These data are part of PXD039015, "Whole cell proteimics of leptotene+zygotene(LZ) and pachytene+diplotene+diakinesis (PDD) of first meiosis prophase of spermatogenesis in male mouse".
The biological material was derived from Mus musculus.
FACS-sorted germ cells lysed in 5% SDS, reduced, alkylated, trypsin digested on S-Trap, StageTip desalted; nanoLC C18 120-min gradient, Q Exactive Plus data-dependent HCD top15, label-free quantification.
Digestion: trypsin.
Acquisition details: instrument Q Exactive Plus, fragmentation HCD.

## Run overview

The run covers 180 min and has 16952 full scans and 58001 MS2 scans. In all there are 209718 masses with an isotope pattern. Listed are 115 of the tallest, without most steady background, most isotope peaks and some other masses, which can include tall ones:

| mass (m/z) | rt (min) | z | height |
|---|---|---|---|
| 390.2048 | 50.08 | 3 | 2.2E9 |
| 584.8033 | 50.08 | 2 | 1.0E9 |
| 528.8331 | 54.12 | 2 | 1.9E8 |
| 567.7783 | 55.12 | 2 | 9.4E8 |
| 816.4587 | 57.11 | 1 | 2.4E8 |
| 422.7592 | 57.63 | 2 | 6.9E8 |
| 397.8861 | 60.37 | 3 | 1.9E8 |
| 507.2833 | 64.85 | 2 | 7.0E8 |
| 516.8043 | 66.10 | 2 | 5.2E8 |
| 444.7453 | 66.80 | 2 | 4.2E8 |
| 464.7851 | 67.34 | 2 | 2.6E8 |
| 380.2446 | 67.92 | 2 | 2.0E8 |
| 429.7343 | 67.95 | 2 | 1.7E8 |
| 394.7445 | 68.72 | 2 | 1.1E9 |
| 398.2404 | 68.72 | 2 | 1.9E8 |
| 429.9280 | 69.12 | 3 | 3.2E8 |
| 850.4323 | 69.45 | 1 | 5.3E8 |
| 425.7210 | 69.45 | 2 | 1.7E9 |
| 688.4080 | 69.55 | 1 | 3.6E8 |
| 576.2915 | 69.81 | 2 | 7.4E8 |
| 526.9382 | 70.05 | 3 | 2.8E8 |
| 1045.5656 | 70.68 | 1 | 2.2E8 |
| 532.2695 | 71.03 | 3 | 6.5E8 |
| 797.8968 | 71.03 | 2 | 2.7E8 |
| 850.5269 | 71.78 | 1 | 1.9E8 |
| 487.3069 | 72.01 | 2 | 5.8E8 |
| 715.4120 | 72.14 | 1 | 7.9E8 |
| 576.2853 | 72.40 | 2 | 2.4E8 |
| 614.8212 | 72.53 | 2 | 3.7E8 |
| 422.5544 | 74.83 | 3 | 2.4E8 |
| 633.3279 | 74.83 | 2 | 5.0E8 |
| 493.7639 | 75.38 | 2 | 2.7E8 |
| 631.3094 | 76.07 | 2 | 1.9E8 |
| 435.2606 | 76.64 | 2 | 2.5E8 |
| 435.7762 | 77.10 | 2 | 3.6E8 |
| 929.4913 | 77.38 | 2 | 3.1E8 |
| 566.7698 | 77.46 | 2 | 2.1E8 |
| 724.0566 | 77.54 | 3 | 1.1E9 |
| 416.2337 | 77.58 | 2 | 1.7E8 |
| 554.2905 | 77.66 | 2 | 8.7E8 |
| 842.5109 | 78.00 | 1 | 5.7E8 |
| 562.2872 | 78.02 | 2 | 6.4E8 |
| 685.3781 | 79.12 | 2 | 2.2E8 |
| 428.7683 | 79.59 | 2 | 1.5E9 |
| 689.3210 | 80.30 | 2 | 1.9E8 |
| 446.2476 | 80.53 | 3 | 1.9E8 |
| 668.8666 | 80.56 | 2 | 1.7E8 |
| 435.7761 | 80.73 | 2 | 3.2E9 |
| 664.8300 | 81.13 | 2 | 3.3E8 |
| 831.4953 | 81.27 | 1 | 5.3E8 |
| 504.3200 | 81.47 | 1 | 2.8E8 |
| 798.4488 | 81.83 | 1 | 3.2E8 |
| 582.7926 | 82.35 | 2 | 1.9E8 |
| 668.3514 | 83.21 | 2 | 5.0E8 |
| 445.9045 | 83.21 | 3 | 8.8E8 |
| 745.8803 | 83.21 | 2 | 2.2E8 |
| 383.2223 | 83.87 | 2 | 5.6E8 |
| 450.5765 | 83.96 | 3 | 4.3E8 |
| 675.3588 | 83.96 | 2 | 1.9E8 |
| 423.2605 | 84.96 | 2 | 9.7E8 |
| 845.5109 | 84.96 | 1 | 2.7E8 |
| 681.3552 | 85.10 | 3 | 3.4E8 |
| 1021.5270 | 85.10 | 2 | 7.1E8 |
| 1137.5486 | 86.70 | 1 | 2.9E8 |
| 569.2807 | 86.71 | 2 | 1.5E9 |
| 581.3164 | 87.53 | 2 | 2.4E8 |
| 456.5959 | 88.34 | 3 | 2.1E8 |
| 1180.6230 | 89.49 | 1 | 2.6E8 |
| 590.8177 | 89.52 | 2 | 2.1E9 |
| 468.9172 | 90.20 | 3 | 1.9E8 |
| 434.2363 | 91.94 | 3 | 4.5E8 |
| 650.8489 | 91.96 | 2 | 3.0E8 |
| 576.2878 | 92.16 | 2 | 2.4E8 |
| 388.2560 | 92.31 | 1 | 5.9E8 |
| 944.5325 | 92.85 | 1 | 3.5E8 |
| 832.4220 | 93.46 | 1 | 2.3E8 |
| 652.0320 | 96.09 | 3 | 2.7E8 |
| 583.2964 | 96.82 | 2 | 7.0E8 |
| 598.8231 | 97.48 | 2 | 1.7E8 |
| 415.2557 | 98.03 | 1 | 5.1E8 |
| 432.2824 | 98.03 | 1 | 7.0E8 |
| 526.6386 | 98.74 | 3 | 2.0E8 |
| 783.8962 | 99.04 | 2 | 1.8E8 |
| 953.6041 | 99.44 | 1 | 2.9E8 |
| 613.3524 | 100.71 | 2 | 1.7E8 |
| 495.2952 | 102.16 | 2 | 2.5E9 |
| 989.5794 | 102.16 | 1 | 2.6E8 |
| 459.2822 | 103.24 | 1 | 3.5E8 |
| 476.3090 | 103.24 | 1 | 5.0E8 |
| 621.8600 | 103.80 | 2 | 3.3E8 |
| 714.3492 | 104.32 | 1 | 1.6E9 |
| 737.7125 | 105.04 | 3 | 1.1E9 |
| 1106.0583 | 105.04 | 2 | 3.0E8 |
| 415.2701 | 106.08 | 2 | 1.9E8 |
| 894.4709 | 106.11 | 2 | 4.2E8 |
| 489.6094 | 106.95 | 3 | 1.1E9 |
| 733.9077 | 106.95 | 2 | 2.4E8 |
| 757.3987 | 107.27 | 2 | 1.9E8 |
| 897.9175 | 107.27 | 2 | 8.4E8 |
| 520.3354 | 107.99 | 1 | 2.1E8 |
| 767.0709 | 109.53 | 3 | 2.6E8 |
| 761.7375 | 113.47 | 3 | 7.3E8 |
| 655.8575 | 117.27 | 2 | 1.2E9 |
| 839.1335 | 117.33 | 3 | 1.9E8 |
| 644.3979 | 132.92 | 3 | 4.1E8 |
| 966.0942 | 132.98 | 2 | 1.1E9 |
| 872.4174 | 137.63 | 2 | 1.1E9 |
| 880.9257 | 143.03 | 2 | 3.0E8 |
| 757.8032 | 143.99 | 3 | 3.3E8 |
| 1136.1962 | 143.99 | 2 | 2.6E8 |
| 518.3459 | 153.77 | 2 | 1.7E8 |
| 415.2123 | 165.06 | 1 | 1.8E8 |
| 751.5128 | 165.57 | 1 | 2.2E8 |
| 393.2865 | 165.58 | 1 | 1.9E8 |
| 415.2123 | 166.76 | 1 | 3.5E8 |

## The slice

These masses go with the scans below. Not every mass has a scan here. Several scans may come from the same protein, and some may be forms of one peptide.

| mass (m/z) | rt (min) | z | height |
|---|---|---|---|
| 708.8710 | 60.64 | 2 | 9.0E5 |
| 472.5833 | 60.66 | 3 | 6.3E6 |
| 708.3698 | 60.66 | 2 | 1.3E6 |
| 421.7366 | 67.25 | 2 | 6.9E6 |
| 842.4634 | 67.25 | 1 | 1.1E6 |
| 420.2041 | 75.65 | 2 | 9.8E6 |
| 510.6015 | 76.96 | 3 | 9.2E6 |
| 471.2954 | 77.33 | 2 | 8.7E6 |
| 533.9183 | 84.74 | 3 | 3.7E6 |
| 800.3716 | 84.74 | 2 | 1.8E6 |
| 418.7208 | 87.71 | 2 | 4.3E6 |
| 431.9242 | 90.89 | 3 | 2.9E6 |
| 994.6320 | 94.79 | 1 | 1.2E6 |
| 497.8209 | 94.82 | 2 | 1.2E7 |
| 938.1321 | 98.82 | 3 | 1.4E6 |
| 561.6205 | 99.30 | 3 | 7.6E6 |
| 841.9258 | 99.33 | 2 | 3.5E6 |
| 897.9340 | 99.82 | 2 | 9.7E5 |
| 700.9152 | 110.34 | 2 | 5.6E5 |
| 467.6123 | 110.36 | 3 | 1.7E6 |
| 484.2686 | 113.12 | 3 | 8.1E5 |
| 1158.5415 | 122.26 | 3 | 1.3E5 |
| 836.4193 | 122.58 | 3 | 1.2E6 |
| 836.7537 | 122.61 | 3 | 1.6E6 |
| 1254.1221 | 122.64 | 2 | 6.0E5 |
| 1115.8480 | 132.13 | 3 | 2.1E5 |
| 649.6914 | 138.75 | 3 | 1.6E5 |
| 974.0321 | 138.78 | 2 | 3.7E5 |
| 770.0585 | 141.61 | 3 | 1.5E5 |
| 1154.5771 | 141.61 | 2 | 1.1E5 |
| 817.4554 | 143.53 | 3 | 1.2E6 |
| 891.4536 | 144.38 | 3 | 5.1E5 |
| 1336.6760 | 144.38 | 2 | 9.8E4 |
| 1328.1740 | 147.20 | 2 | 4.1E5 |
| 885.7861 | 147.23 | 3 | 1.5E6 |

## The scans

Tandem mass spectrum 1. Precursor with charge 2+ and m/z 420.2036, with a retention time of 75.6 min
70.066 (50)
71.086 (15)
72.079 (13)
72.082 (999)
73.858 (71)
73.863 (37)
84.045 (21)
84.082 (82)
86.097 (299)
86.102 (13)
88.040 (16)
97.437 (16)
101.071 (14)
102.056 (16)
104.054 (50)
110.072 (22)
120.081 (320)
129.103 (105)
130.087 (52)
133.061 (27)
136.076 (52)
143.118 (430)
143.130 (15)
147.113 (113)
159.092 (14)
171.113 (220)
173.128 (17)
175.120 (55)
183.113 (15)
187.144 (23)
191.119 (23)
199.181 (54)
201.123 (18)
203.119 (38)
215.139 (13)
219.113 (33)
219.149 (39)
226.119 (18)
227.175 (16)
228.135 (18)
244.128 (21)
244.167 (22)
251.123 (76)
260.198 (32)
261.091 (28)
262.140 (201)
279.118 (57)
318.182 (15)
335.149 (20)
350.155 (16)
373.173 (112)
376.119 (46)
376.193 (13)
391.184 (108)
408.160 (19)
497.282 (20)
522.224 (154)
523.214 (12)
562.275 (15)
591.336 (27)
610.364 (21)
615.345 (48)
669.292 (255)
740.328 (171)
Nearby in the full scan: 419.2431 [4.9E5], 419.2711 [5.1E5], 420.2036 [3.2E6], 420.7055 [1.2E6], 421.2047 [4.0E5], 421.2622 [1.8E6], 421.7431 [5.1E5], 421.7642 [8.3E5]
Annotation:
147.113  y_1 +K
262.140  y_2 +D
391.184  y_3 +E
522.224  y_4 +M
669.292  y_5 +F
335.149  y_5^2
740.328  y_6 +A
171.113  b_2 +VA
318.182  b_3 +F
129.103  y_1-18
130.087  y_1-17
244.128  y_2-18
373.173  y_3-18
143.118  a_2
191.119  internal-AF-28
219.113  internal-AF
251.123  internal-FM-28
261.091  internal-ME
279.118  internal-FM
350.155  internal-AFM
376.119  internal-MED
408.160  internal-FME
72.082  Imm-V
84.045  Imm-E-18
84.082  Imm-K-17
88.040  Imm-D
102.056  Imm-E
104.054  Imm-M
120.081  Imm-F
Peptide matches:
1. VAFMEDK: 99%
Source protein: Ubiquitin-like modifier-activating enzyme 1 Y (Uba1y, P31254)

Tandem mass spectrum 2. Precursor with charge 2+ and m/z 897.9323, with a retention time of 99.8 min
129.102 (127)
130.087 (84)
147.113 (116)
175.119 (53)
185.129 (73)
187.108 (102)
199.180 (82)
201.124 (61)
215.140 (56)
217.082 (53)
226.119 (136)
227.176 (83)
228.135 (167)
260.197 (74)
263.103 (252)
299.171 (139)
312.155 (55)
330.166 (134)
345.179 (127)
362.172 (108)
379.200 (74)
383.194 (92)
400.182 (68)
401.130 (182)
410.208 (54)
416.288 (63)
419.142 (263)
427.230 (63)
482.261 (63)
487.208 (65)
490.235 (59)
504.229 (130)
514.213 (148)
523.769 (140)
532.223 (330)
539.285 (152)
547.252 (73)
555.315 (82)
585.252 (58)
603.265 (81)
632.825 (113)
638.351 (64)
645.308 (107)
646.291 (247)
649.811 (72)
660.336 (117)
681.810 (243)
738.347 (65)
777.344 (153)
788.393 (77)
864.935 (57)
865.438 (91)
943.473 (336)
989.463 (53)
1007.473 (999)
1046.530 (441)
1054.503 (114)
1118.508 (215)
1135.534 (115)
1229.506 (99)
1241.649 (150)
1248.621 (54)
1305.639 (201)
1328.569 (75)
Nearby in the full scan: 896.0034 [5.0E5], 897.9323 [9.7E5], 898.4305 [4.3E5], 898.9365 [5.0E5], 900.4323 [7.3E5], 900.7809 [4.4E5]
Annotation:
147.113  y_1 +K
260.197  y_2 +L
1007.473  y_9
1135.534  y_10 +Q
1248.621  y_11 +L
1305.639  y_12 +G
263.103  b_2 +FD
362.172  b_3 +V
490.235  b_4 +Q
547.252  b_5 +G
660.336  b_6 +L
788.393  b_7 +Q
129.102  y_1-18
130.087  y_1-17
943.473  y_9-64
989.463  y_9-18
1118.508  y_10-17
299.171  internal-QGL
400.182  internal-DVQG
427.230  internal-QGLQ
Peptide matches:
1. FDVQGLQPSGEEM(ox)TLK: 99%
Source protein: Ubiquitin-like modifier-activating enzyme 1 Y (Uba1y, P31254)

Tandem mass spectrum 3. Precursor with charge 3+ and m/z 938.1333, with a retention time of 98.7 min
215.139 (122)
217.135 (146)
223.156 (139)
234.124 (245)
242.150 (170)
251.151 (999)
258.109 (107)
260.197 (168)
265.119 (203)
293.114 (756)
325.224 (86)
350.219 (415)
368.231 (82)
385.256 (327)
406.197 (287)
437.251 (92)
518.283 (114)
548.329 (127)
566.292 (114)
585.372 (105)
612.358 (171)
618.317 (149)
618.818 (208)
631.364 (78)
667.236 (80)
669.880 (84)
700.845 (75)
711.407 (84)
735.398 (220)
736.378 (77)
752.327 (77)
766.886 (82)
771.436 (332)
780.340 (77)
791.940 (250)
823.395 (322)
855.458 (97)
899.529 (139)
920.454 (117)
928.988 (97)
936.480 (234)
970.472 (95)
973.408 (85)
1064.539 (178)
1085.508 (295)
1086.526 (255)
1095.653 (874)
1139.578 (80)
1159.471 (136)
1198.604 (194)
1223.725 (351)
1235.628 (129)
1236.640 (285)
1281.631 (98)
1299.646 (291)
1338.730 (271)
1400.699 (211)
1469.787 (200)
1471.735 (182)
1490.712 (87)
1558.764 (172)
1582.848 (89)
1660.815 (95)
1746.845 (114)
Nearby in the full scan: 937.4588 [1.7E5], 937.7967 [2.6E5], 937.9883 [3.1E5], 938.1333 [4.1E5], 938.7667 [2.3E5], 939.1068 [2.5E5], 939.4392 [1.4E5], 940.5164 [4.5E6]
Annotation:
260.197  y_2 +LK
518.283  y_4 +EE
631.364  y_5 +L
855.458  y_7 +SH
1085.508  y_9 +DD
1198.604  y_10 +I
1299.646  y_11 +T
1400.699  y_12 +T
700.845  y_12^2
1471.735  y_13 +A
1558.764  y_14 +S
1746.845  y_16 +ST
251.151  b_2 +IH
350.219  b_3 +V
437.251  b_4 +S
566.292  b_5 +E
823.395  b_7 +QE
936.480  b_8 +L
1064.539  b_9 +Q
1281.631  y_11-18
223.156  a_2
Peptide matches:
1. IHVSEQELQSTSATTIDDSHLEELK selected as M+2: 99%
Source protein: Ubiquitin-like modifier-activating enzyme 1 Y (Uba1y, P31254)

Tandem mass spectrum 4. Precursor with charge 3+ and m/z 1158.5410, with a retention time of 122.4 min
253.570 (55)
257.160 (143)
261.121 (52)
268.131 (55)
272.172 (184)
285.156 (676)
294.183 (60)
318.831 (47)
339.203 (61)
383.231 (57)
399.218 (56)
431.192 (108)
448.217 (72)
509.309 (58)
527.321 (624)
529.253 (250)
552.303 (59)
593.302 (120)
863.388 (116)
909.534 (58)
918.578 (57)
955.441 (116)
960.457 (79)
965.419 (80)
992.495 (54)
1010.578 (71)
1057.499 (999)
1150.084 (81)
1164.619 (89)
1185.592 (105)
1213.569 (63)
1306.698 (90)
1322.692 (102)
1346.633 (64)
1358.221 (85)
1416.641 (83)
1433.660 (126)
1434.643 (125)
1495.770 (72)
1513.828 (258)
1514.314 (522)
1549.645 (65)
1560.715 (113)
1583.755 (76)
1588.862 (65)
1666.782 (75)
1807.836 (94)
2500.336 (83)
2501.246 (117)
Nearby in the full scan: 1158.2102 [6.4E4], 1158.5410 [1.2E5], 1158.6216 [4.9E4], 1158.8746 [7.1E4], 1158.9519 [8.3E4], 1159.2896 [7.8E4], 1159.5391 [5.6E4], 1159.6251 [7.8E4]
Annotation:
863.388  y_8
960.457  y_9 +P
1057.499  y_10 +P
529.253  y_10^2
1213.569  y_12 +GV
1346.633  b_13
1433.660  b_14 +S
1416.641  b_14-17
294.183  internal-VPP
Peptide matches:
1. KVSGPDSSLDSSWSPTYSVMFGVPPGPTNEMSK selected as M+2: 60%
Source protein: Ubiquitin-like modifier-activating enzyme 1 Y (Uba1y, P31254), if the peptide is right

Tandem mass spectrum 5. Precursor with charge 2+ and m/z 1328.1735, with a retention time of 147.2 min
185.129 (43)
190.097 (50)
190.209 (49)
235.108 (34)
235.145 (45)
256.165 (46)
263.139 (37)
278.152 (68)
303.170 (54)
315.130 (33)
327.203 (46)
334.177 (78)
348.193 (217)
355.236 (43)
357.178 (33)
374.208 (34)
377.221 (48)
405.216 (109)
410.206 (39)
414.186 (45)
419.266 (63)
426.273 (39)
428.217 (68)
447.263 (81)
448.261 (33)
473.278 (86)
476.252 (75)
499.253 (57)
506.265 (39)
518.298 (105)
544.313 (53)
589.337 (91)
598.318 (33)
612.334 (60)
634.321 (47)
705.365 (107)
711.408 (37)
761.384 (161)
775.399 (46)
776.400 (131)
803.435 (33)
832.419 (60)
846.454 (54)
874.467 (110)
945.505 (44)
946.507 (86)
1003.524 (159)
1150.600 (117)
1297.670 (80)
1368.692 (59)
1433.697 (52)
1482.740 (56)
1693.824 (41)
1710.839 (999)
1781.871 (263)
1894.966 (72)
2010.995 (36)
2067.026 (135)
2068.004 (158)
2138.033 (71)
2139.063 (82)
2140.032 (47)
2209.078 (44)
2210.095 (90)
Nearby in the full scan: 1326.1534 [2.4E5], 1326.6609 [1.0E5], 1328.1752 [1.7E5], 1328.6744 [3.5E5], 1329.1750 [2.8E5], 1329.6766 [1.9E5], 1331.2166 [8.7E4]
Annotation:
278.152  y_2 +MK
377.221  y_3 +V
506.265  y_4 +E
634.321  y_5 +Q
705.365  y_6 +A
776.400  y_7 +A
946.507  y_9 +GL
1003.524  y_10 +G
1150.600  y_11 +F
1297.670  y_12 +F
1368.692  y_13 +A
1482.740  y_14 +N
1710.839  y_16 +PM
1781.871  y_17 +A
1894.966  y_18 +L
2067.026  y_20 +GD
2138.033  y_21 +A
2209.078  y_22 +A
185.129  b_2 +LA
348.193  b_3 +Y
447.263  b_4 +V
518.298  b_5 +A
589.337  b_6 +A
761.384  b_8 +GD
874.467  b_9 +L
945.505  b_10 +A
1693.824  y_16-17
419.266  a_4
235.108  internal-AY
235.145  internal-YV-28
256.165  internal-LAA
263.139  internal-YV
315.130  internal-AAGD
334.177  internal-AYV
357.178  internal-QEV
405.216  internal-AYVA
428.217  internal-AQEV
2210.095  y_22 iso1
Peptide matches:
1. LAYVAAGDLAPMNAFFGGLAAQEVMK: 99%
Source protein: Ubiquitin-like modifier-activating enzyme 1 Y (Uba1y, P31254)

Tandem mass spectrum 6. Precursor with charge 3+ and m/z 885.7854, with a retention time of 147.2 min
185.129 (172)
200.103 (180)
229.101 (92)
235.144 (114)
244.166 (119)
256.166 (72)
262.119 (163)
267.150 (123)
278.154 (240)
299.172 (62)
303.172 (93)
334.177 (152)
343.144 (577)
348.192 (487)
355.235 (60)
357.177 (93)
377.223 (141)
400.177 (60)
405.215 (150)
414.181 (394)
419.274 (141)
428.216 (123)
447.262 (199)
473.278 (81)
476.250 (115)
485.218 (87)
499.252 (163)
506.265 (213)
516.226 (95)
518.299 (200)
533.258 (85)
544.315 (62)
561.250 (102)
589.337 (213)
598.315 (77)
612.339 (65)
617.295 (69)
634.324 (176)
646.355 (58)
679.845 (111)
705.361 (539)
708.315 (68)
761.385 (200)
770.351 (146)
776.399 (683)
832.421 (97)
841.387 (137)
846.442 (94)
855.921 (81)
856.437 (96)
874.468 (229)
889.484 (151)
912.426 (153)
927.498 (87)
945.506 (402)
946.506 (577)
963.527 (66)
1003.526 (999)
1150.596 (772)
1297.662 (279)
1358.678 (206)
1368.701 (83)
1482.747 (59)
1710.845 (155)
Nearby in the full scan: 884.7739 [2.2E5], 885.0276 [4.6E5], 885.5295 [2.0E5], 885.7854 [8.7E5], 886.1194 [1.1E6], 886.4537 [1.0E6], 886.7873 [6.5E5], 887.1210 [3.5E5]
Same neutral mass as scan 5, in a different charge state and at about the same time. The peaks in common include that scan's y_7, y_9, y_10, y_11, y_12, y_13, y_14 and y_16.
Annotation:
278.154  y_2 +MK
377.223  y_3 +V
506.265  y_4 +E
634.324  y_5 +Q
705.361  y_6 +A
776.399  y_7 +A
889.484  y_8 +L
946.506  y_9 +G
1003.526  y_10 +G
1150.596  y_11 +F
1297.662  y_12 +F
1368.701  y_13 +A
1482.747  y_14 +N
1710.845  y_16 +PM
855.921  y_16^2
185.129  b_2 +LA
348.192  b_3 +Y
447.262  b_4 +V
518.299  b_5 +A
589.337  b_6 +A
646.355  b_7 +G
761.385  b_8 +D
874.468  b_9 +L
945.506  b_10 +A
1358.678  b_14
617.295  y_5-17
927.498  b_10-18
200.103  internal-AQ
229.101  internal-PM
256.166  internal-LAA
262.119  internal-FGG
299.172  internal-VAAG
334.177  internal-AYV
343.144  internal-PMN
357.177  internal-QEV
405.215  internal-AYVA
414.181  internal-APMN
428.216  internal-AQEV
561.250  internal-PMNAF
708.315  internal-PMNAFF
Peptide matches:
1. LAYVAAGDLAPMNAFFGGLAAQEVMK: 99%
Source protein: Ubiquitin-like modifier-activating enzyme 1 Y (Uba1y, P31254)

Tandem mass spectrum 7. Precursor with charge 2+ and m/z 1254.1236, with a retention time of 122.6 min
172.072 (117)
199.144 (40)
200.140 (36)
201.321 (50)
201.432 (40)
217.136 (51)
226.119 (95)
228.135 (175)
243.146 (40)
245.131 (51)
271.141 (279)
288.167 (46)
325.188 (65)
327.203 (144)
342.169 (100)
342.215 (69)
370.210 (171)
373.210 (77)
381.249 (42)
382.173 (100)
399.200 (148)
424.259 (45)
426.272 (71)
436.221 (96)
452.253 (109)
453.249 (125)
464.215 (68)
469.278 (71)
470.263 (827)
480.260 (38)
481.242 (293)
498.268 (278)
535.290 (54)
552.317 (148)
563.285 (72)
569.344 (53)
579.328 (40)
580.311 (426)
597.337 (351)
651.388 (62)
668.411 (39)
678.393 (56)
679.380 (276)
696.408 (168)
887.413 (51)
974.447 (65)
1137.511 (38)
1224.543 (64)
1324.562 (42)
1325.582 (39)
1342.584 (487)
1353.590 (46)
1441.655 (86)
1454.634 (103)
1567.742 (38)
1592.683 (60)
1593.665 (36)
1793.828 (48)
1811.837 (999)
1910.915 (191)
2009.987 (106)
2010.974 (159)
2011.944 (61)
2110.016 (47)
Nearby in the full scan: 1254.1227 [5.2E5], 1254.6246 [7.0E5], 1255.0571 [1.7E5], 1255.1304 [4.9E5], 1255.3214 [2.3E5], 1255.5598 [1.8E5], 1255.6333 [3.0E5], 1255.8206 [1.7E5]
Annotation:
373.210  y_3 +PEK
470.263  y_4 +P
887.413  y_8
974.447  y_9 +S
1137.511  y_10 +Y
1224.543  y_11 +S
1353.590  y_12 +E
1454.634  y_13 +T
1811.837  y_16 +PFL
1910.915  y_17 +V
2009.987  y_18 +V
172.072  b_2 +GN
271.141  b_3 +V
399.200  b_4 +Q
498.268  b_5 +V
597.337  b_6 +V
696.408  b_7 +V
452.253  y_4-18
1793.828  y_16-18
382.173  b_4-17
480.260  b_5-18
481.242  b_5-17
579.328  b_6-18
580.311  b_6-17
678.393  b_7-18
679.380  b_7-17
243.146  a_3
569.344  a_6
668.411  a_7
199.144  internal-VV
200.140  internal-VQ-28
217.136  internal-PF-28
228.135  internal-VQ
245.131  internal-PF
327.203  internal-VQV
426.272  internal-VQVV
2010.974  y_18 iso1
Peptide matches:
1. GNVQVVVPFLTESYSSSQDPPEK: 98%
Source protein: Ubiquitin-like modifier-activating enzyme 1 Y (Uba1y, P31254)

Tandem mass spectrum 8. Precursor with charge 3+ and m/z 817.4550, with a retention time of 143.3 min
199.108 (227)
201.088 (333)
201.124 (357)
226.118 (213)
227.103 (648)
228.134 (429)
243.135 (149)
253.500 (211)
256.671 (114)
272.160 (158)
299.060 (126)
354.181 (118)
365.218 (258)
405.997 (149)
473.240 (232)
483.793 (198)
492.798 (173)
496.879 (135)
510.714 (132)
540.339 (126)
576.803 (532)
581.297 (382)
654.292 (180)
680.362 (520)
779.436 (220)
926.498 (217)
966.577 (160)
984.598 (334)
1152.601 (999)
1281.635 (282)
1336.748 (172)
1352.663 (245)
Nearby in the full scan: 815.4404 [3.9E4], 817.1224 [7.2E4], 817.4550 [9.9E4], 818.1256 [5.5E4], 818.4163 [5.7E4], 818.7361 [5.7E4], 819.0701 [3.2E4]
Annotation:
365.218  y_3 +FAK
581.297  y_5 +TD
680.362  y_6 +V
779.436  y_7 +V
926.498  y_8 +F
1152.601  y_10 +PE
576.803  y_10^2
1281.635  y_11 +E
1352.663  y_12 +A
228.134  b_2 +IN
984.598  b_9
492.798  b_9^2
201.124  y_2-17
966.577  b_9-18
483.793  b_9-18^2
540.339  b_10-18^2
199.108  internal-EP-28
201.088  internal-AE
227.103  internal-EP
272.160  internal-LAS
473.240  internal-PEFV
Peptide matches:
1. INFKPLLASLAEPEFVVTDFAK selected as M+1: 90%
Source protein: Ubiquitin-like modifier-activating enzyme 1 Y (Uba1y, P31254)

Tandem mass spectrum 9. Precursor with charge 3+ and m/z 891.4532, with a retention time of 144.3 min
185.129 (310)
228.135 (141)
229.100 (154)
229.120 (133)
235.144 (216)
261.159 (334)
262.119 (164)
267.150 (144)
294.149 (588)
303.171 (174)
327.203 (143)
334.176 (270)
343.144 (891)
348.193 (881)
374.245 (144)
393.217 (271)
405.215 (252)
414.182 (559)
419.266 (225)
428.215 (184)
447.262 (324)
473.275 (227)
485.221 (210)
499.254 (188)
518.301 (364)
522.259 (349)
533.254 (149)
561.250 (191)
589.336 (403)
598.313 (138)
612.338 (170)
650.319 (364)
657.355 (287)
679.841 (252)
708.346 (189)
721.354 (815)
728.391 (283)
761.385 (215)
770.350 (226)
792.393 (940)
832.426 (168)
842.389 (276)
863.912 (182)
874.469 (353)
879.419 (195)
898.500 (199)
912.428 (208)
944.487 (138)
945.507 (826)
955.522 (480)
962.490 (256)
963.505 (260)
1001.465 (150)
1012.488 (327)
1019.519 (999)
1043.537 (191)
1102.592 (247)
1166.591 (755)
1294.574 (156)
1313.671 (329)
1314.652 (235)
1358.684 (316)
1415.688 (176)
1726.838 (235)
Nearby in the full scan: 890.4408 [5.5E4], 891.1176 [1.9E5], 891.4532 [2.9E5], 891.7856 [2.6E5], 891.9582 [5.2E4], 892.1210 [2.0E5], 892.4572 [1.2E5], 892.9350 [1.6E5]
Annotation:
294.149  y_2 +M(ox)K
393.217  y_3 +V
522.259  y_4 +E
650.319  y_5 +Q
721.354  y_6 +A
792.393  y_7 +A
1019.519  y_10 +GGL
1166.591  y_11 +F
1313.671  y_12 +F
1726.838  y_16
863.912  y_16^2
185.129  b_2 +LA
348.193  b_3 +Y
447.262  b_4 +V
518.301  b_5 +A
589.336  b_6 +A
761.385  b_8 +GD
874.469  b_9 +L
945.507  b_10 +A
1358.684  b_14
657.355  y_6-64
728.391  y_7-64
898.500  y_9-64
944.487  y_9-18
955.522  y_10-64
1102.592  y_11-64
419.266  a_4
228.135  internal-GGL
229.100  internal-PM
229.120  internal-DL
262.119  internal-FGG
334.176  internal-AYV
343.144  internal-PMN
405.215  internal-AYVA
414.182  internal-APMN
428.215  internal-AQEV
561.250  internal-PMNAF
Peptide matches:
1. LAYVAAGDLAPMNAFFGGLAAQEVM(ox)K selected as M+1: 99%
Source protein: Ubiquitin-like modifier-activating enzyme 1 Y (Uba1y, P31254)

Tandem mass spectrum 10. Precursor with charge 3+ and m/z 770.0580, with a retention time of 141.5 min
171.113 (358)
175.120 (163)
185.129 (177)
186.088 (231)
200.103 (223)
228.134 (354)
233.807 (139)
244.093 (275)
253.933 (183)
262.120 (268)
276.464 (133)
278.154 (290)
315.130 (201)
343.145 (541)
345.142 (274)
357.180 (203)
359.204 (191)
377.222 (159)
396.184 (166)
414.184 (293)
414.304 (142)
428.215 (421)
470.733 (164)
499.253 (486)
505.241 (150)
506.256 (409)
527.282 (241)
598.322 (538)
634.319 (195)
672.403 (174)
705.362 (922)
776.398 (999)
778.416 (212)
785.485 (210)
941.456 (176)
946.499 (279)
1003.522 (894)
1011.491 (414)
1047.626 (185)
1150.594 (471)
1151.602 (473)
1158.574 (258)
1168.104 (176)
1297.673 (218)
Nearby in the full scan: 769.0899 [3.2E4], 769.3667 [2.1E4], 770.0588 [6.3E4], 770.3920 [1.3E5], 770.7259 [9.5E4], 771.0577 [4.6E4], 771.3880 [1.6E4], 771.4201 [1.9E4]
Compared with scan 5, this peptide measures about 347.18 Da lighter. The peaks in common include that scan's y_3, y_5, y_6, y_7, y_9, y_10, y_11 and y_12. Shifted by that mass: that scan's b_5 to 171.113 (b_2 here), b_9 to 527.282 (b_6 here), b_10 to 598.322 (b_7 here).
Annotation:
278.154  y_2 +MK
377.222  y_3 +V
634.319  y_5 +QE
705.362  y_6 +A
776.398  y_7 +A
946.499  y_9 +GL
1003.522  y_10 +G
1150.594  y_11 +F
1297.673  y_12 +F
171.113  b_2 +VA
527.282  b_6
598.322  b_7 +A
1011.491  b_11
1158.574  b_12 +F
396.184  b_5-18
185.129  internal-LA
186.088  internal-NA
200.103  internal-AQ
228.134  internal-GGL
244.093  internal-AGD
262.120  internal-FGG
315.130  internal-AAGD
343.145  internal-PMN
357.180  internal-QEV
414.184  internal-APMN
428.215  internal-AQEV
1151.602  y_11 iso1
Peptide matches:
1. VAAGDLAPMNAFFGGLAAQEVMK: 99%
Source protein: Ubiquitin-like modifier-activating enzyme 1 Y (Uba1y, P31254)

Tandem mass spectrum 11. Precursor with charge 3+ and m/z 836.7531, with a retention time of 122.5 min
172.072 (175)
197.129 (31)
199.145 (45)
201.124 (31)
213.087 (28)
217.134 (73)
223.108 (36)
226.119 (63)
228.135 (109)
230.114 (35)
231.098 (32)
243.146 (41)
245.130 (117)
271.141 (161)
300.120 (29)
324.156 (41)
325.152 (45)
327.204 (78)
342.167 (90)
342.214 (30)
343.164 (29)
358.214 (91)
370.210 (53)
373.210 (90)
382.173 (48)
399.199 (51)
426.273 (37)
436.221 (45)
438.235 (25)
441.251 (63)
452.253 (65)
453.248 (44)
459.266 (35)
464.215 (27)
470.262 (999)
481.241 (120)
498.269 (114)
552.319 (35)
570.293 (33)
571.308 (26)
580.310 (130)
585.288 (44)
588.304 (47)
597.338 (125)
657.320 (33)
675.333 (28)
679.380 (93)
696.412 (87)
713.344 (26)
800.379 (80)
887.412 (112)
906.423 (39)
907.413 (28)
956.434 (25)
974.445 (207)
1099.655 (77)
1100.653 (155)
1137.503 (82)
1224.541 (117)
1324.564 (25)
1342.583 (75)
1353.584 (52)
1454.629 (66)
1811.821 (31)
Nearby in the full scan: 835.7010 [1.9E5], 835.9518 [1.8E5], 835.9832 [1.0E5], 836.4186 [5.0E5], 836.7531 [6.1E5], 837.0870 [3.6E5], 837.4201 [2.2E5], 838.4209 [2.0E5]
Annotation:
373.210  y_3 +PEK
470.262  y_4 +P
585.288  y_5 +D
713.344  y_6 +Q
800.379  y_7 +S
887.412  y_8 +S
974.445  y_9 +S
1137.503  y_10 +Y
1224.541  y_11 +S
1353.584  y_12 +E
1454.629  y_13 +T
1811.821  y_16 +PFL
906.423  y_16^2
172.072  b_2 +GN
271.141  b_3 +V
399.199  b_4 +Q
498.269  b_5 +V
597.338  b_6 +V
696.412  b_7 +V
452.253  y_4-18
956.434  y_9-18
382.173  b_4-17
481.241  b_5-17
580.310  b_6-17
679.380  b_7-17
243.146  a_3
197.129  internal-VP
199.145  internal-VV
213.087  internal-DP
217.134  internal-PF-28
228.135  internal-VQ
231.098  internal-TE
245.130  internal-PF
324.156  internal-PPE
327.204  internal-VQV
358.214  internal-PFL
426.273  internal-VQVV
588.304  internal-PFLTE
675.333  internal-PFLTES
Peptide matches:
1. GNVQVVVPFLTESYSSSQDPPEK selected as M+1: 99%
Source protein: Ubiquitin-like modifier-activating enzyme 1 Y (Uba1y, P31254)

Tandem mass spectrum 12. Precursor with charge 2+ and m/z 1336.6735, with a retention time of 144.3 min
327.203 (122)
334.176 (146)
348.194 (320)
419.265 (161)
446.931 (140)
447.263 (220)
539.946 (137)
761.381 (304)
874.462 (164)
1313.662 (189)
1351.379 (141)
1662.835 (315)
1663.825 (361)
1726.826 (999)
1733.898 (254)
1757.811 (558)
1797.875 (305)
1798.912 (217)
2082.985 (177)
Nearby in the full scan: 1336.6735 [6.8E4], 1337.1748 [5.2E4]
Annotation:
1313.662  y_12
1726.826  y_16
1797.875  y_17 +A
2082.985  y_20 +GDL
348.194  b_3 +LAY
447.263  b_4 +V
761.381  b_8
874.462  b_9 +L
1662.835  y_16-64
419.265  a_4
334.176  internal-AYV
1663.825  y_16-64 iso1
Peptide matches:
1. LAYVAAGDLAPMNAFFGGLAAQEVM(ox)K selected as M+1: 85%
Source protein: Ubiquitin-like modifier-activating enzyme 1 Y (Uba1y, P31254)

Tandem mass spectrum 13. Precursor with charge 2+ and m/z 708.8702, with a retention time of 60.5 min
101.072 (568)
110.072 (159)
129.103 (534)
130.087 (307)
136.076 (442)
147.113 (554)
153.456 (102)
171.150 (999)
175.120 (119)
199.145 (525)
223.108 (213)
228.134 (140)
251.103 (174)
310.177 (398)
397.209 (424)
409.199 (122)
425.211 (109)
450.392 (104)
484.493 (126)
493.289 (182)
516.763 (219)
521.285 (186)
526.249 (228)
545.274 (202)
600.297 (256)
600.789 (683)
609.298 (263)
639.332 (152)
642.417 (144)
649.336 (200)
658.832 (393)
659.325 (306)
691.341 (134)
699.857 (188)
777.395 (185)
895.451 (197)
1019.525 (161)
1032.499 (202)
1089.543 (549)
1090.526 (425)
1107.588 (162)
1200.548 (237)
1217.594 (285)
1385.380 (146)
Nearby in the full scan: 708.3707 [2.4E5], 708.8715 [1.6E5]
Annotation:
147.113  y_1 +K
310.177  y_2 +Y
397.209  y_3 +S
526.249  y_4 +E
639.332  y_5 +L
895.451  y_7 +QQ
1032.499  y_8 +H
516.763  y_8^2
1089.543  y_9 +G
545.274  y_9^2
1217.594  y_10 +Q
609.298  y_10^2
658.832  y_11^2 +V
199.145  b_2 +VV
521.285  b_5 +QGH
649.336  b_6 +Q
777.395  b_7 +Q
1019.525  b_9 +LE
129.103  y_1-18
130.087  y_1-17
1200.548  y_10-17
600.297  y_10-18^2
600.789  y_10-17^2
171.150  a_2
493.289  a_5
699.857  precursor-17^2
223.108  internal-SY-28
228.134  internal-VQ
251.103  internal-SY
101.072  Imm-Q
110.072  Imm-H
136.076  Imm-Y
Peptide matches:
1. VVQGHQQLESYK selected as M+1: 99%
Source protein: Ubiquitin-like modifier-activating enzyme 1 Y (Uba1y, P31254)

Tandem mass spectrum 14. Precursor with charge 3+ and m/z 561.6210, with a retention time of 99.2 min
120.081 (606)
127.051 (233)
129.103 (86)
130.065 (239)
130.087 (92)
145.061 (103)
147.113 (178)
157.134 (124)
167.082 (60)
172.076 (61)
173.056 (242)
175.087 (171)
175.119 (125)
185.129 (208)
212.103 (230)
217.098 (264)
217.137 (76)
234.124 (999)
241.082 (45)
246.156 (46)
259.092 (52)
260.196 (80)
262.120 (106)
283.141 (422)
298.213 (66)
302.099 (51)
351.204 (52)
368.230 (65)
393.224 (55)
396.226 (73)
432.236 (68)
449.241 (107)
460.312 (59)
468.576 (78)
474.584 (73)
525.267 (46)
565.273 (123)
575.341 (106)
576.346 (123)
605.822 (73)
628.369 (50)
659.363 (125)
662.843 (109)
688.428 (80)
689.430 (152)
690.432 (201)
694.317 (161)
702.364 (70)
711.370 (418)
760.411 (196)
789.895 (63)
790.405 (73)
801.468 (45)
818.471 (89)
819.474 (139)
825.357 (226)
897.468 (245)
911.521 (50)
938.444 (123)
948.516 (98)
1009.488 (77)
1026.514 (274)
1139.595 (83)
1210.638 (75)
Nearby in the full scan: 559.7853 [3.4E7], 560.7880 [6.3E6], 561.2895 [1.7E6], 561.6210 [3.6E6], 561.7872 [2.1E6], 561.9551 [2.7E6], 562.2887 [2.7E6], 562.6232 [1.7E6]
Annotation:
175.119  y_1 +R
246.156  y_2 +A
432.236  y_3 +W
659.363  y_5 +VQ
760.411  y_6 +T
897.468  y_7 +H
449.241  y_7^2
1026.514  y_8 +E
1139.595  y_9 +I
1210.638  y_10 +A
605.822  y_10^2
662.843  y_11^2 +N
711.370  y_12^2 +P
474.584  y_12^3
262.120  b_2 +NF
1009.488  y_8-17
702.364  y_12-18^2
234.124  a_2
157.134  internal-AI-28
185.129  internal-AI
212.103  internal-PN
283.141  internal-PNA
396.226  internal-PNAI
525.267  internal-PNAIE
120.081  Imm-F
Peptide matches:
1. NFPNAIEHTVQWAR: 99%
Source protein: Ubiquitin-like modifier-activating enzyme 1 Y (Uba1y, P31254)

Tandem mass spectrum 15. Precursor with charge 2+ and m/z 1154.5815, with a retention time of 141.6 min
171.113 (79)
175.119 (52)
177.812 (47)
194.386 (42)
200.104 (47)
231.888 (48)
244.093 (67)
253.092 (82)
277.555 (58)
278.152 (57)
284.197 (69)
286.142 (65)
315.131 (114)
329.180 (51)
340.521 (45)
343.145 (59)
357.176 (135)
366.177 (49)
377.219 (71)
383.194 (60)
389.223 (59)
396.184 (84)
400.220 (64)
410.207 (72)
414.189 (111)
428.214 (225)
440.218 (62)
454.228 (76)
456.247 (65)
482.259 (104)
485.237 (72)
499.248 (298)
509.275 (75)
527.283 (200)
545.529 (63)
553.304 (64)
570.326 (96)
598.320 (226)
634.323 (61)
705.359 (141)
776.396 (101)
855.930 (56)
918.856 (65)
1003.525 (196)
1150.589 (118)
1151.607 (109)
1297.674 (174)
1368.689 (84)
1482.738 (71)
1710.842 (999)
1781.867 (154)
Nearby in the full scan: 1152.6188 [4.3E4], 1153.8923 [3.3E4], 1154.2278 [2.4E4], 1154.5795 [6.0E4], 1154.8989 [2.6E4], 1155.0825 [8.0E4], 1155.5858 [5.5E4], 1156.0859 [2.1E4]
Same neutral mass as scan 10, at another charge and at about the same time. Recurring here: scan 10's y_2, y_3, y_5, y_6, y_7, y_10, y_11 and y_12.
Annotation:
278.152  y_2 +MK
377.219  y_3 +V
634.323  y_5 +QE
705.359  y_6 +A
776.396  y_7 +A
1003.525  y_10 +GGL
1150.589  y_11 +F
1297.674  y_12 +F
1368.689  y_13 +A
1482.738  y_14 +N
1710.842  y_16 +PM
855.930  y_16^2
1781.867  y_17 +A
171.113  b_2 +VA
527.283  b_6
598.320  b_7 +A
396.184  b_5-18
509.275  b_6-18
570.326  a_7
200.104  internal-AQ
244.093  internal-AGD
286.142  internal-GDL
315.131  internal-AAGD
343.145  internal-PMN
357.176  internal-QEV
428.214  internal-AQEV
Peptide matches:
1. VAAGDLAPMNAFFGGLAAQEVMK: 99%
Source protein: Ubiquitin-like modifier-activating enzyme 1 Y (Uba1y, P31254)

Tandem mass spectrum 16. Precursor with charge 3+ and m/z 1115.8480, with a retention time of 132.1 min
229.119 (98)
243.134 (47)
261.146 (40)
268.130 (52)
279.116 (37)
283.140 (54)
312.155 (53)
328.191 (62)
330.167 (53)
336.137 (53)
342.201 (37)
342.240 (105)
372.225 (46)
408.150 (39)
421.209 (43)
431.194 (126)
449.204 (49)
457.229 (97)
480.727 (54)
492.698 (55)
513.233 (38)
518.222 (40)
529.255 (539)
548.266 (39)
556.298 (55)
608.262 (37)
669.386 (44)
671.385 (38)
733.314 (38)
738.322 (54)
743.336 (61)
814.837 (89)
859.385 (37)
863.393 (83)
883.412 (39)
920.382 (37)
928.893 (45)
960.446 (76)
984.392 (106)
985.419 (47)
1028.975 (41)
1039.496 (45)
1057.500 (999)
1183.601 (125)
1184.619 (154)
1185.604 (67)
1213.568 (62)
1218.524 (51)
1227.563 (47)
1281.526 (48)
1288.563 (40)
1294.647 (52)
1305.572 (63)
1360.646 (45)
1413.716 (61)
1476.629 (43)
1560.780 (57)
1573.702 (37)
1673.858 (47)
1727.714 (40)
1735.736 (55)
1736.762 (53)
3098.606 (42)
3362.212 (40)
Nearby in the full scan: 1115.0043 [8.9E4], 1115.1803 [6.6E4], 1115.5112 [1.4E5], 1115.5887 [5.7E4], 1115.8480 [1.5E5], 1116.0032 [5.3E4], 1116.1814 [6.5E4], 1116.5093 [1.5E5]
Annotation:
608.262  y_5
863.393  y_8 +GPT
960.446  y_9 +P
480.727  y_9^2
1057.500  y_10 +P
529.255  y_10^2
1213.568  y_12 +GV
1360.646  y_13 +F
1218.524  b_12
1305.572  b_13 +S
1039.496  y_10-18
1735.736  b_17-18
229.119  internal-LD
279.116  internal-MF
336.137  internal-MFG
449.204  internal-SPTY
Peptide matches:
1. VSGPDSSLDSSWSPTYSVMFGVPPGPTNEMSK selected as M+2: 90%
Source protein: Ubiquitin-like modifier-activating enzyme 1 Y (Uba1y, P31254)

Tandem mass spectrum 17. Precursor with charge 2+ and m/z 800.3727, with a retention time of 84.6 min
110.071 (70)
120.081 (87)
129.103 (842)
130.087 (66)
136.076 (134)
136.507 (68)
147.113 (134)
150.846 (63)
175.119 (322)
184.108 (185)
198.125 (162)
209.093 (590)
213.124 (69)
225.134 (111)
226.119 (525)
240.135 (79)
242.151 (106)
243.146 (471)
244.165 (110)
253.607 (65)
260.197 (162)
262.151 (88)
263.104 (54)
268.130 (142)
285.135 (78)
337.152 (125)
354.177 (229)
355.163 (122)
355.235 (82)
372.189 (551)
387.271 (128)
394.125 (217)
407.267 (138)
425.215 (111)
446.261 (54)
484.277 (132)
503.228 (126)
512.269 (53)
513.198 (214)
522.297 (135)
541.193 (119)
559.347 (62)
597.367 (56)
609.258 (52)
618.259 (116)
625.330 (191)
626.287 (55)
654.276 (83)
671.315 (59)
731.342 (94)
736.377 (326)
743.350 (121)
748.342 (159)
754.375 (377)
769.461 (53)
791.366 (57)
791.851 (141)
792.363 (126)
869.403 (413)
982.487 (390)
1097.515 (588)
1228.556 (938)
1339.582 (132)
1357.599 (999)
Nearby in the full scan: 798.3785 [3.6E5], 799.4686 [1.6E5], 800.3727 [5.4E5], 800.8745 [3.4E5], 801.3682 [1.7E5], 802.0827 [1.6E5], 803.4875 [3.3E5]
Annotation:
175.119  y_1 +R
262.151  y_2 +S
425.215  y_3 +Y
625.330  y_5 +SL
754.375  y_6 +E
869.403  y_7 +D
982.487  y_8 +I
1097.515  y_9 +D
1228.556  y_10 +M
1357.599  y_11 +E
743.350  y_12^2 +K
243.146  b_2 +NK
372.189  b_3 +E
503.228  b_4 +M
618.259  b_5 +D
731.342  b_6 +I
1339.582  y_11-18
225.134  b_2-18
226.119  b_2-17
354.177  b_3-18
355.163  b_3-17
791.366  precursor-18^2
791.851  precursor-17^2
136.076  Imm-Y
Peptide matches:
1. NKEMDIDESLYSR: 99%
Source protein: Ubiquitin-like modifier-activating enzyme 1 Y (Uba1y, P31254)

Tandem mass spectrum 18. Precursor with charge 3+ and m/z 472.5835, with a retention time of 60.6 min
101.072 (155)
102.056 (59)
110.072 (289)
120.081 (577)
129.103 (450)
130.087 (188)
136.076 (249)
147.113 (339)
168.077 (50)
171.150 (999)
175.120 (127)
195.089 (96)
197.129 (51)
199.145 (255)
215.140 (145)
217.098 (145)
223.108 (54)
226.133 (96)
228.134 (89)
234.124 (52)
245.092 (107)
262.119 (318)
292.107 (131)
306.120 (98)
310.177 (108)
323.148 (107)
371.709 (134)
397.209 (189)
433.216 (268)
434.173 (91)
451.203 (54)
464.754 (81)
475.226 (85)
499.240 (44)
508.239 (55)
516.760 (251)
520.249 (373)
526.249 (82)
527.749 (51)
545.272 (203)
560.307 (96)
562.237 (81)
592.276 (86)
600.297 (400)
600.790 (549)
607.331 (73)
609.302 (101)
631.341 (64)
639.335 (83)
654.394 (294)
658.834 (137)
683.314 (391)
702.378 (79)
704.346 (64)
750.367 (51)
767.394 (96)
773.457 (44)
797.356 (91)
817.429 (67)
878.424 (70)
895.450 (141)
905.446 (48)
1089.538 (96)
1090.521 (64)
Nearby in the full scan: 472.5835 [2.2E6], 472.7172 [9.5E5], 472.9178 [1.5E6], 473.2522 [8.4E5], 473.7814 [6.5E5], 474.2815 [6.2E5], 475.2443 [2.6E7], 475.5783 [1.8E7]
Annotation:
147.113  y_1 +K
310.177  y_2 +Y
397.209  y_3 +S
526.249  y_4 +E
639.335  y_5 +L
767.394  y_6 +Q
895.450  y_7 +Q
516.760  y_8^2 +H
1089.538  y_9 +G
545.272  y_9^2
609.302  y_10^2 +Q
658.834  y_11^2 +V
199.145  b_2 +VV
129.103  y_1-18
130.087  y_1-17
508.239  y_4-18
750.367  y_6-17
878.424  y_7-17
600.297  y_10-18^2
600.790  y_10-17^2
171.150  a_2
195.089  internal-GH
228.134  internal-VQ
323.148  internal-QGH
451.203  internal-QGHQ
101.072  Imm-Q
102.056  Imm-E
110.072  Imm-H
136.076  Imm-Y
Peptide matches:
1. VVQGHQQLESYK: 99%
Source protein: Ubiquitin-like modifier-activating enzyme 1 Y (Uba1y, P31254)
Another precursor seems to contribute: FNYSGSGGR [z=2] - y_1 175.120, b_2 262.119, y_5 433.216, y_6 520.249, y_7 683.314, y_8 797.356

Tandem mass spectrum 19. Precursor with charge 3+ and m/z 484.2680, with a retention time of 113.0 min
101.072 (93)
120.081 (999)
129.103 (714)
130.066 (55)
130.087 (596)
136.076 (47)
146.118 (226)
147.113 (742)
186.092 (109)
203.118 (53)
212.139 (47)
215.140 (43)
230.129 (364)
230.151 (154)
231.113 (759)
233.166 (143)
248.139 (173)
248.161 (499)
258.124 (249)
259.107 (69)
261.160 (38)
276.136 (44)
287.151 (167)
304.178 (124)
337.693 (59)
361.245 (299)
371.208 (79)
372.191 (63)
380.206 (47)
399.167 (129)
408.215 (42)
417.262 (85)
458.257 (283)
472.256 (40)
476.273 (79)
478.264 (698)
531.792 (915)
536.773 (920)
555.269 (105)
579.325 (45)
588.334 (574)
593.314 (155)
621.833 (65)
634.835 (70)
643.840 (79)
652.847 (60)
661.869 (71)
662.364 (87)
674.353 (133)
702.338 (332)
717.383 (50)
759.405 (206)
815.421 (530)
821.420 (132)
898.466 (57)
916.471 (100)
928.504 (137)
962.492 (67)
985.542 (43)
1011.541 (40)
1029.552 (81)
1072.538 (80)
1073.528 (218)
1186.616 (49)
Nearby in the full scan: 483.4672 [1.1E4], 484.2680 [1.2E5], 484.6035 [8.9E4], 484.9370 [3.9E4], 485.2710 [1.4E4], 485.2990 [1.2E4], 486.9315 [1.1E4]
Annotation:
147.113  y_1 +K
248.161  y_2 +T
361.245  y_3 +I
476.273  y_4 +D
759.405  y_6 +PW
380.206  y_6^2
458.257  y_7^2 +R
531.792  y_8^2 +F
588.334  y_9^2 +L
661.869  y_10^2 +F
276.136  b_2 +QF
652.847  b_10^2
129.103  y_1-18
130.087  y_1-17
230.151  y_2-18
230.129  y_4-17^2
579.325  y_9-18^2
258.124  b_2-18
259.107  b_2-17
371.208  b_3-18
372.191  b_3-17
337.693  b_5-18^2
1072.538  b_8-18
1073.528  b_8-17
536.773  b_8-18^2
1186.616  b_9-17
593.314  b_9-18^2
643.840  b_10-18^2
101.072  a_1
248.139  a_2
478.264  precursor-18^3
215.140  internal-IT
233.166  internal-FL-28
261.160  internal-FL
304.178  internal-FR
399.167  internal-PWD
417.262  internal-LFR
555.269  internal-RPWD
120.081  Imm-F
Peptide matches:
1. QFLFRPWDITK: 99%
Source protein: Ubiquitin-like modifier-activating enzyme 1 Y (Uba1y, P31254)

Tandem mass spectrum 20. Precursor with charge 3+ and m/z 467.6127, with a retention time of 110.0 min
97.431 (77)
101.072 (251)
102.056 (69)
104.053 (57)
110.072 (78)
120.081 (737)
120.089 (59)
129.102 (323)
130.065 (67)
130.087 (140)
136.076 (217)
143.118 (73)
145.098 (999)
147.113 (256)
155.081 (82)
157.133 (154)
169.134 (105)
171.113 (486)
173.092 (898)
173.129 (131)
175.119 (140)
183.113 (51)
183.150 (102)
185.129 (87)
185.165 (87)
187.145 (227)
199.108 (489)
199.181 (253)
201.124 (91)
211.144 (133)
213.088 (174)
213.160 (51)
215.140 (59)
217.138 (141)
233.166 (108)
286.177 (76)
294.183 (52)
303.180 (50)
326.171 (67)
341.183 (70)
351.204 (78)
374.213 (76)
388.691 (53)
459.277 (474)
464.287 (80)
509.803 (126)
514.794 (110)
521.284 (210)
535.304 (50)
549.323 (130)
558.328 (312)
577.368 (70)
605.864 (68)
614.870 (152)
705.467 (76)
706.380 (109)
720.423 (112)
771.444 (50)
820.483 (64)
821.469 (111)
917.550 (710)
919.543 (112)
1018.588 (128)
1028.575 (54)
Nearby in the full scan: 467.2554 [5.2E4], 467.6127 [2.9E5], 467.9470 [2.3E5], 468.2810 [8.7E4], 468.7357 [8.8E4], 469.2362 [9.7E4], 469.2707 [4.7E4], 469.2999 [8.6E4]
Annotation:
147.113  y_1 +K
294.183  y_2 +F
351.204  y_3 +G
464.287  y_4 +L
577.368  y_5 +L
705.467  y_6 +K
917.550  y_8 +PD
459.277  y_8^2
1018.588  y_9 +T
509.803  y_9^2
558.328  y_10^2 +P
614.870  y_11^2 +L
173.092  b_2 +TA
286.177  b_3 +L
129.102  y_1-18
130.087  y_1-17
549.323  y_10-18^2
605.864  y_11-18^2
155.081  b_2-18
145.098  a_2
143.118  internal-LG-28
157.133  internal-AL-28
171.113  internal-LG
183.150  internal-LP-28
185.129  internal-AL
199.108  internal-PT
211.144  internal-LP
213.088  internal-PD
341.183  internal-PDK
120.081  Imm-F
Peptide matches:
1. TALPTPDKLLGFK: 99%
Source protein: Ubiquitin-like modifier-activating enzyme 1 Y (Uba1y, P31254)

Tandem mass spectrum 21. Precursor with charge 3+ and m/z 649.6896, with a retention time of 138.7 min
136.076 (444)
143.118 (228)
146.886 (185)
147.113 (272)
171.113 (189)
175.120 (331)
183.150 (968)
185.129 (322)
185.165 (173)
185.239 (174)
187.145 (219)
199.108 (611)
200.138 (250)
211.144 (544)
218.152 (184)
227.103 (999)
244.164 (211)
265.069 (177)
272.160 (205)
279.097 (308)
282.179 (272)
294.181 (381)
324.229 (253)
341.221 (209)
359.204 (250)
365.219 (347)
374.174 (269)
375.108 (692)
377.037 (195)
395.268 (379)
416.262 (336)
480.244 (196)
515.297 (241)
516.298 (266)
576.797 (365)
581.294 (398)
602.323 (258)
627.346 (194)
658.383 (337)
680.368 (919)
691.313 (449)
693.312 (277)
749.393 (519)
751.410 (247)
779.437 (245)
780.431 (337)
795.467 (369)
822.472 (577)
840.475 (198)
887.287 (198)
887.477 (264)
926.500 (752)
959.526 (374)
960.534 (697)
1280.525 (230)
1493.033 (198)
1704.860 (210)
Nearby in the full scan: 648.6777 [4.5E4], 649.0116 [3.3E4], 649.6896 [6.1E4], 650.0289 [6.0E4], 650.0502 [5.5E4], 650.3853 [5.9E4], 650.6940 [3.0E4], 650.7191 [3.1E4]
Annotation:
147.113  y_1 +K
218.152  y_2 +A
365.219  y_3 +F
480.244  y_4 +D
581.294  y_5 +T
680.368  y_6 +V
779.437  y_7 +V
926.500  y_8 +F
576.797  y_10^2 +PE
211.144  b_2 +PL
324.229  b_3 +L
395.268  b_4 +A
795.467  b_8
200.138  y_2-18
183.150  a_2
272.160  internal-LAS
374.174  internal-PEF
Peptide matches:
1. PLLASLAEPEFVVTDFAK: 99%
Source protein: Ubiquitin-like modifier-activating enzyme 1 Y (Uba1y, P31254)

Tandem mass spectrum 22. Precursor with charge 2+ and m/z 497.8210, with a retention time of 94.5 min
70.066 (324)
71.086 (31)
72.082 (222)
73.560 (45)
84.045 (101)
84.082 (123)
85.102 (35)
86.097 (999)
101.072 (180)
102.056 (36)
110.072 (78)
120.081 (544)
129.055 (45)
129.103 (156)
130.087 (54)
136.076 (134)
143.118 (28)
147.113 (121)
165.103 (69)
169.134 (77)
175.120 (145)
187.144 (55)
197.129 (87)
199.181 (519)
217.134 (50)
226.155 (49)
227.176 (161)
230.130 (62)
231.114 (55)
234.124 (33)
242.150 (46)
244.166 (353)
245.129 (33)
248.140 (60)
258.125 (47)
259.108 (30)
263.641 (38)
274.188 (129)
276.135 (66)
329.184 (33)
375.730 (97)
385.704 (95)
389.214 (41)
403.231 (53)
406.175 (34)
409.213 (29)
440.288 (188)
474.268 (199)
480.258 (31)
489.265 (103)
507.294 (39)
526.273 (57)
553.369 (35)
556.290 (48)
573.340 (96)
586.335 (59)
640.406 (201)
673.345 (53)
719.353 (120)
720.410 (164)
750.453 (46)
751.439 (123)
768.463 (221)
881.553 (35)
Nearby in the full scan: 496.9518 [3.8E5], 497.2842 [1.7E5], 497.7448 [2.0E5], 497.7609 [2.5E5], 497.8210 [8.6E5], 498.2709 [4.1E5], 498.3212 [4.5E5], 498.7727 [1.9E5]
Annotation:
147.113  y_1 +K
244.166  y_2 +P
440.288  y_4 +PV
553.369  y_5 +L
640.406  y_6 +S
768.463  y_7 +Q
881.553  y_8 +L
227.176  b_2 +LL
129.103  y_1-18
130.087  y_1-17
226.155  y_2-18
750.453  y_7-18
751.439  y_7-17
375.730  y_7-18^2
199.181  a_2
169.134  internal-PV-28
197.129  internal-PV
242.150  internal-LQ
329.184  internal-LQS
70.066  Imm-P
72.082  Imm-V
84.045  Imm-Q-17
84.082  Imm-K-17
86.097  Imm-L/I
101.072  Imm-Q
Peptide matches:
1. LLQSLPVPK: 99%
Source protein: Ubiquitin-like modifier-activating enzyme 1 Y (Uba1y, P31254)

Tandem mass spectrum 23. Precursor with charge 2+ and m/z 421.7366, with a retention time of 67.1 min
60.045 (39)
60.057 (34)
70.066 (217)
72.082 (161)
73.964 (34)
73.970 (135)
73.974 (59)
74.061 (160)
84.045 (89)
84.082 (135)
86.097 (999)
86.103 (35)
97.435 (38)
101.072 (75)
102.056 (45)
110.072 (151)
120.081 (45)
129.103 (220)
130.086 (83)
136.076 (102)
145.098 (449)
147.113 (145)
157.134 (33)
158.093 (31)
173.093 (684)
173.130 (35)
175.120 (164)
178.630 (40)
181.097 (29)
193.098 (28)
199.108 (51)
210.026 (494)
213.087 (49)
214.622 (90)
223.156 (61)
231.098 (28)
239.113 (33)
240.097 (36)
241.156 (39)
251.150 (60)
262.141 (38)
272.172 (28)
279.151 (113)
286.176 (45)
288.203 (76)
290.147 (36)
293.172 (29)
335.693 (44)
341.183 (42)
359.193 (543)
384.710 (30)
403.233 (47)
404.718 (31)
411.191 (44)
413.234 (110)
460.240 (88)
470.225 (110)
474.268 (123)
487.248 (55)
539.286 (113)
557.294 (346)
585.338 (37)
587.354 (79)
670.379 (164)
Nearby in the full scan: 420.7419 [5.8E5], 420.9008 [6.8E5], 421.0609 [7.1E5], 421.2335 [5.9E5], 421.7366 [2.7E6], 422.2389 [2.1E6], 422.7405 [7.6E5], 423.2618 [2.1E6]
Relative to scan 20, the neutral mass is about 558.36 Da lighter. The peaks in common include that scan's b_2, b_3 and y_1. Moved by the same mass, divided by the ion's charge: scan 20's y_8 to 359.193 (y_3 here), y_9 to 460.240 (y_4 here), y_10^2 to 279.151 (y_5^2 here), y_11^2 to 335.693 (y_6^2 here).
Annotation:
147.113  y_1 +K
262.141  y_2 +D
359.193  y_3 +P
460.240  y_4 +T
557.294  y_5 +P
279.151  y_5^2
670.379  y_6 +L
335.693  y_6^2
173.093  b_2 +TA
286.176  b_3 +L
129.103  y_1-18
130.086  y_1-17
341.183  y_3-18
539.286  y_5-18
74.061  a_1
145.098  a_2
181.097  internal-PT-18
199.108  internal-PT
213.087  internal-PD
411.191  internal-PTPD
70.066  Imm-P
84.082  Imm-K-17
86.097  Imm-L/I
Peptide matches:
1. TALPTPDK: 99%
Source protein: Ubiquitin-like modifier-activating enzyme 1 Y (Uba1y, P31254)

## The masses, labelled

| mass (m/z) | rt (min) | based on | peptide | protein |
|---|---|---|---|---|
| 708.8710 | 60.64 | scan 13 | VVQGHQQLESYK selected as M+1 | Uba1y |
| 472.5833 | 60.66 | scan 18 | VVQGHQQLESYK | Uba1y |
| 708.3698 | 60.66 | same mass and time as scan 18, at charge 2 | VVQGHQQLESYK | Uba1y |
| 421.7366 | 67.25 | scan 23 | TALPTPDK | Uba1y |
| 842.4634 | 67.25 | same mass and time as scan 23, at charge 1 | TALPTPDK | Uba1y |
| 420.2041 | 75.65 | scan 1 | VAFMEDK | Uba1y |
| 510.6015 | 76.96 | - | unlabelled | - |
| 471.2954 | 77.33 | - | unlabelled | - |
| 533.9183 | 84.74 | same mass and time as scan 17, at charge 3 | NKEMDIDESLYSR | Uba1y |
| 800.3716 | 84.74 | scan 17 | NKEMDIDESLYSR | Uba1y |
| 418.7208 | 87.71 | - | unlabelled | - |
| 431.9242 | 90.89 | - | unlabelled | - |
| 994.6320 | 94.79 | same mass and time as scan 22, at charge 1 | LLQSLPVPK | Uba1y |
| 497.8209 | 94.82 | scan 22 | LLQSLPVPK | Uba1y |
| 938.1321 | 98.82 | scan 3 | IHVSEQELQSTSATTIDDSHLEELK selected as M+2 | Uba1y |
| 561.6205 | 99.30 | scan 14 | NFPNAIEHTVQWAR | Uba1y |
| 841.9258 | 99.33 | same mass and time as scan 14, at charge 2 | NFPNAIEHTVQWAR | Uba1y |
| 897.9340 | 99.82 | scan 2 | FDVQGLQPSGEEM(ox)TLK | Uba1y |
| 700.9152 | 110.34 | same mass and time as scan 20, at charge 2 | TALPTPDKLLGFK | Uba1y |
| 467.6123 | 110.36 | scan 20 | TALPTPDKLLGFK | Uba1y |
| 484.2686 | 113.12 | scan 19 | QFLFRPWDITK | Uba1y |
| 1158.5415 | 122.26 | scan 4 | KVSGPDSSLDSSWSPTYSVMFGVPPGPTNEMSK selected as M+2 (uncertain) | Uba1y, if the peptide is right |
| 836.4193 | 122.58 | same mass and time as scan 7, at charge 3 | GNVQVVVPFLTESYSSSQDPPEK | Uba1y |
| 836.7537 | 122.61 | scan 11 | GNVQVVVPFLTESYSSSQDPPEK selected as M+1 | Uba1y |
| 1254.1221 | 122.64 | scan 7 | GNVQVVVPFLTESYSSSQDPPEK | Uba1y |
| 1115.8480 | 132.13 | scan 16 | VSGPDSSLDSSWSPTYSVMFGVPPGPTNEMSK selected as M+2 | Uba1y |
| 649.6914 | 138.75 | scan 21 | PLLASLAEPEFVVTDFAK | Uba1y |
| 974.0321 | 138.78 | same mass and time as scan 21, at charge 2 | PLLASLAEPEFVVTDFAK | Uba1y |
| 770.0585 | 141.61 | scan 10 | VAAGDLAPMNAFFGGLAAQEVMK | Uba1y |
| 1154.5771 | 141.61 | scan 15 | VAAGDLAPMNAFFGGLAAQEVMK | Uba1y |
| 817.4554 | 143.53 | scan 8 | INFKPLLASLAEPEFVVTDFAK selected as M+1 | Uba1y |
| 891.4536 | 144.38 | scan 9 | LAYVAAGDLAPMNAFFGGLAAQEVM(ox)K selected as M+1 | Uba1y |
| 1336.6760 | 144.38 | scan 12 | LAYVAAGDLAPMNAFFGGLAAQEVM(ox)K selected as M+1 | Uba1y |
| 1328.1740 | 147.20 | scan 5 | LAYVAAGDLAPMNAFFGGLAAQEVMK | Uba1y |
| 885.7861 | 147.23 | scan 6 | LAYVAAGDLAPMNAFFGGLAAQEVMK | Uba1y |

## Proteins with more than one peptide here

- Scans 1, 2, 3, 5, 6, 7, 8, 9, 10, 11, 12, 13, 14, 15, 16, 17, 18, 19, 20, 21, 22 and 23: 16 peptides of Ubiquitin-like modifier-activating enzyme 1 Y (Uba1y, P31254). These scans cover residues 12-56, 300-321, 385-410, 436-442, 515-525, 604-626, 635-648, 789-797, 806-843, 912-923 and 958-973 of its 1058 residues. Scan 4 may belong here too.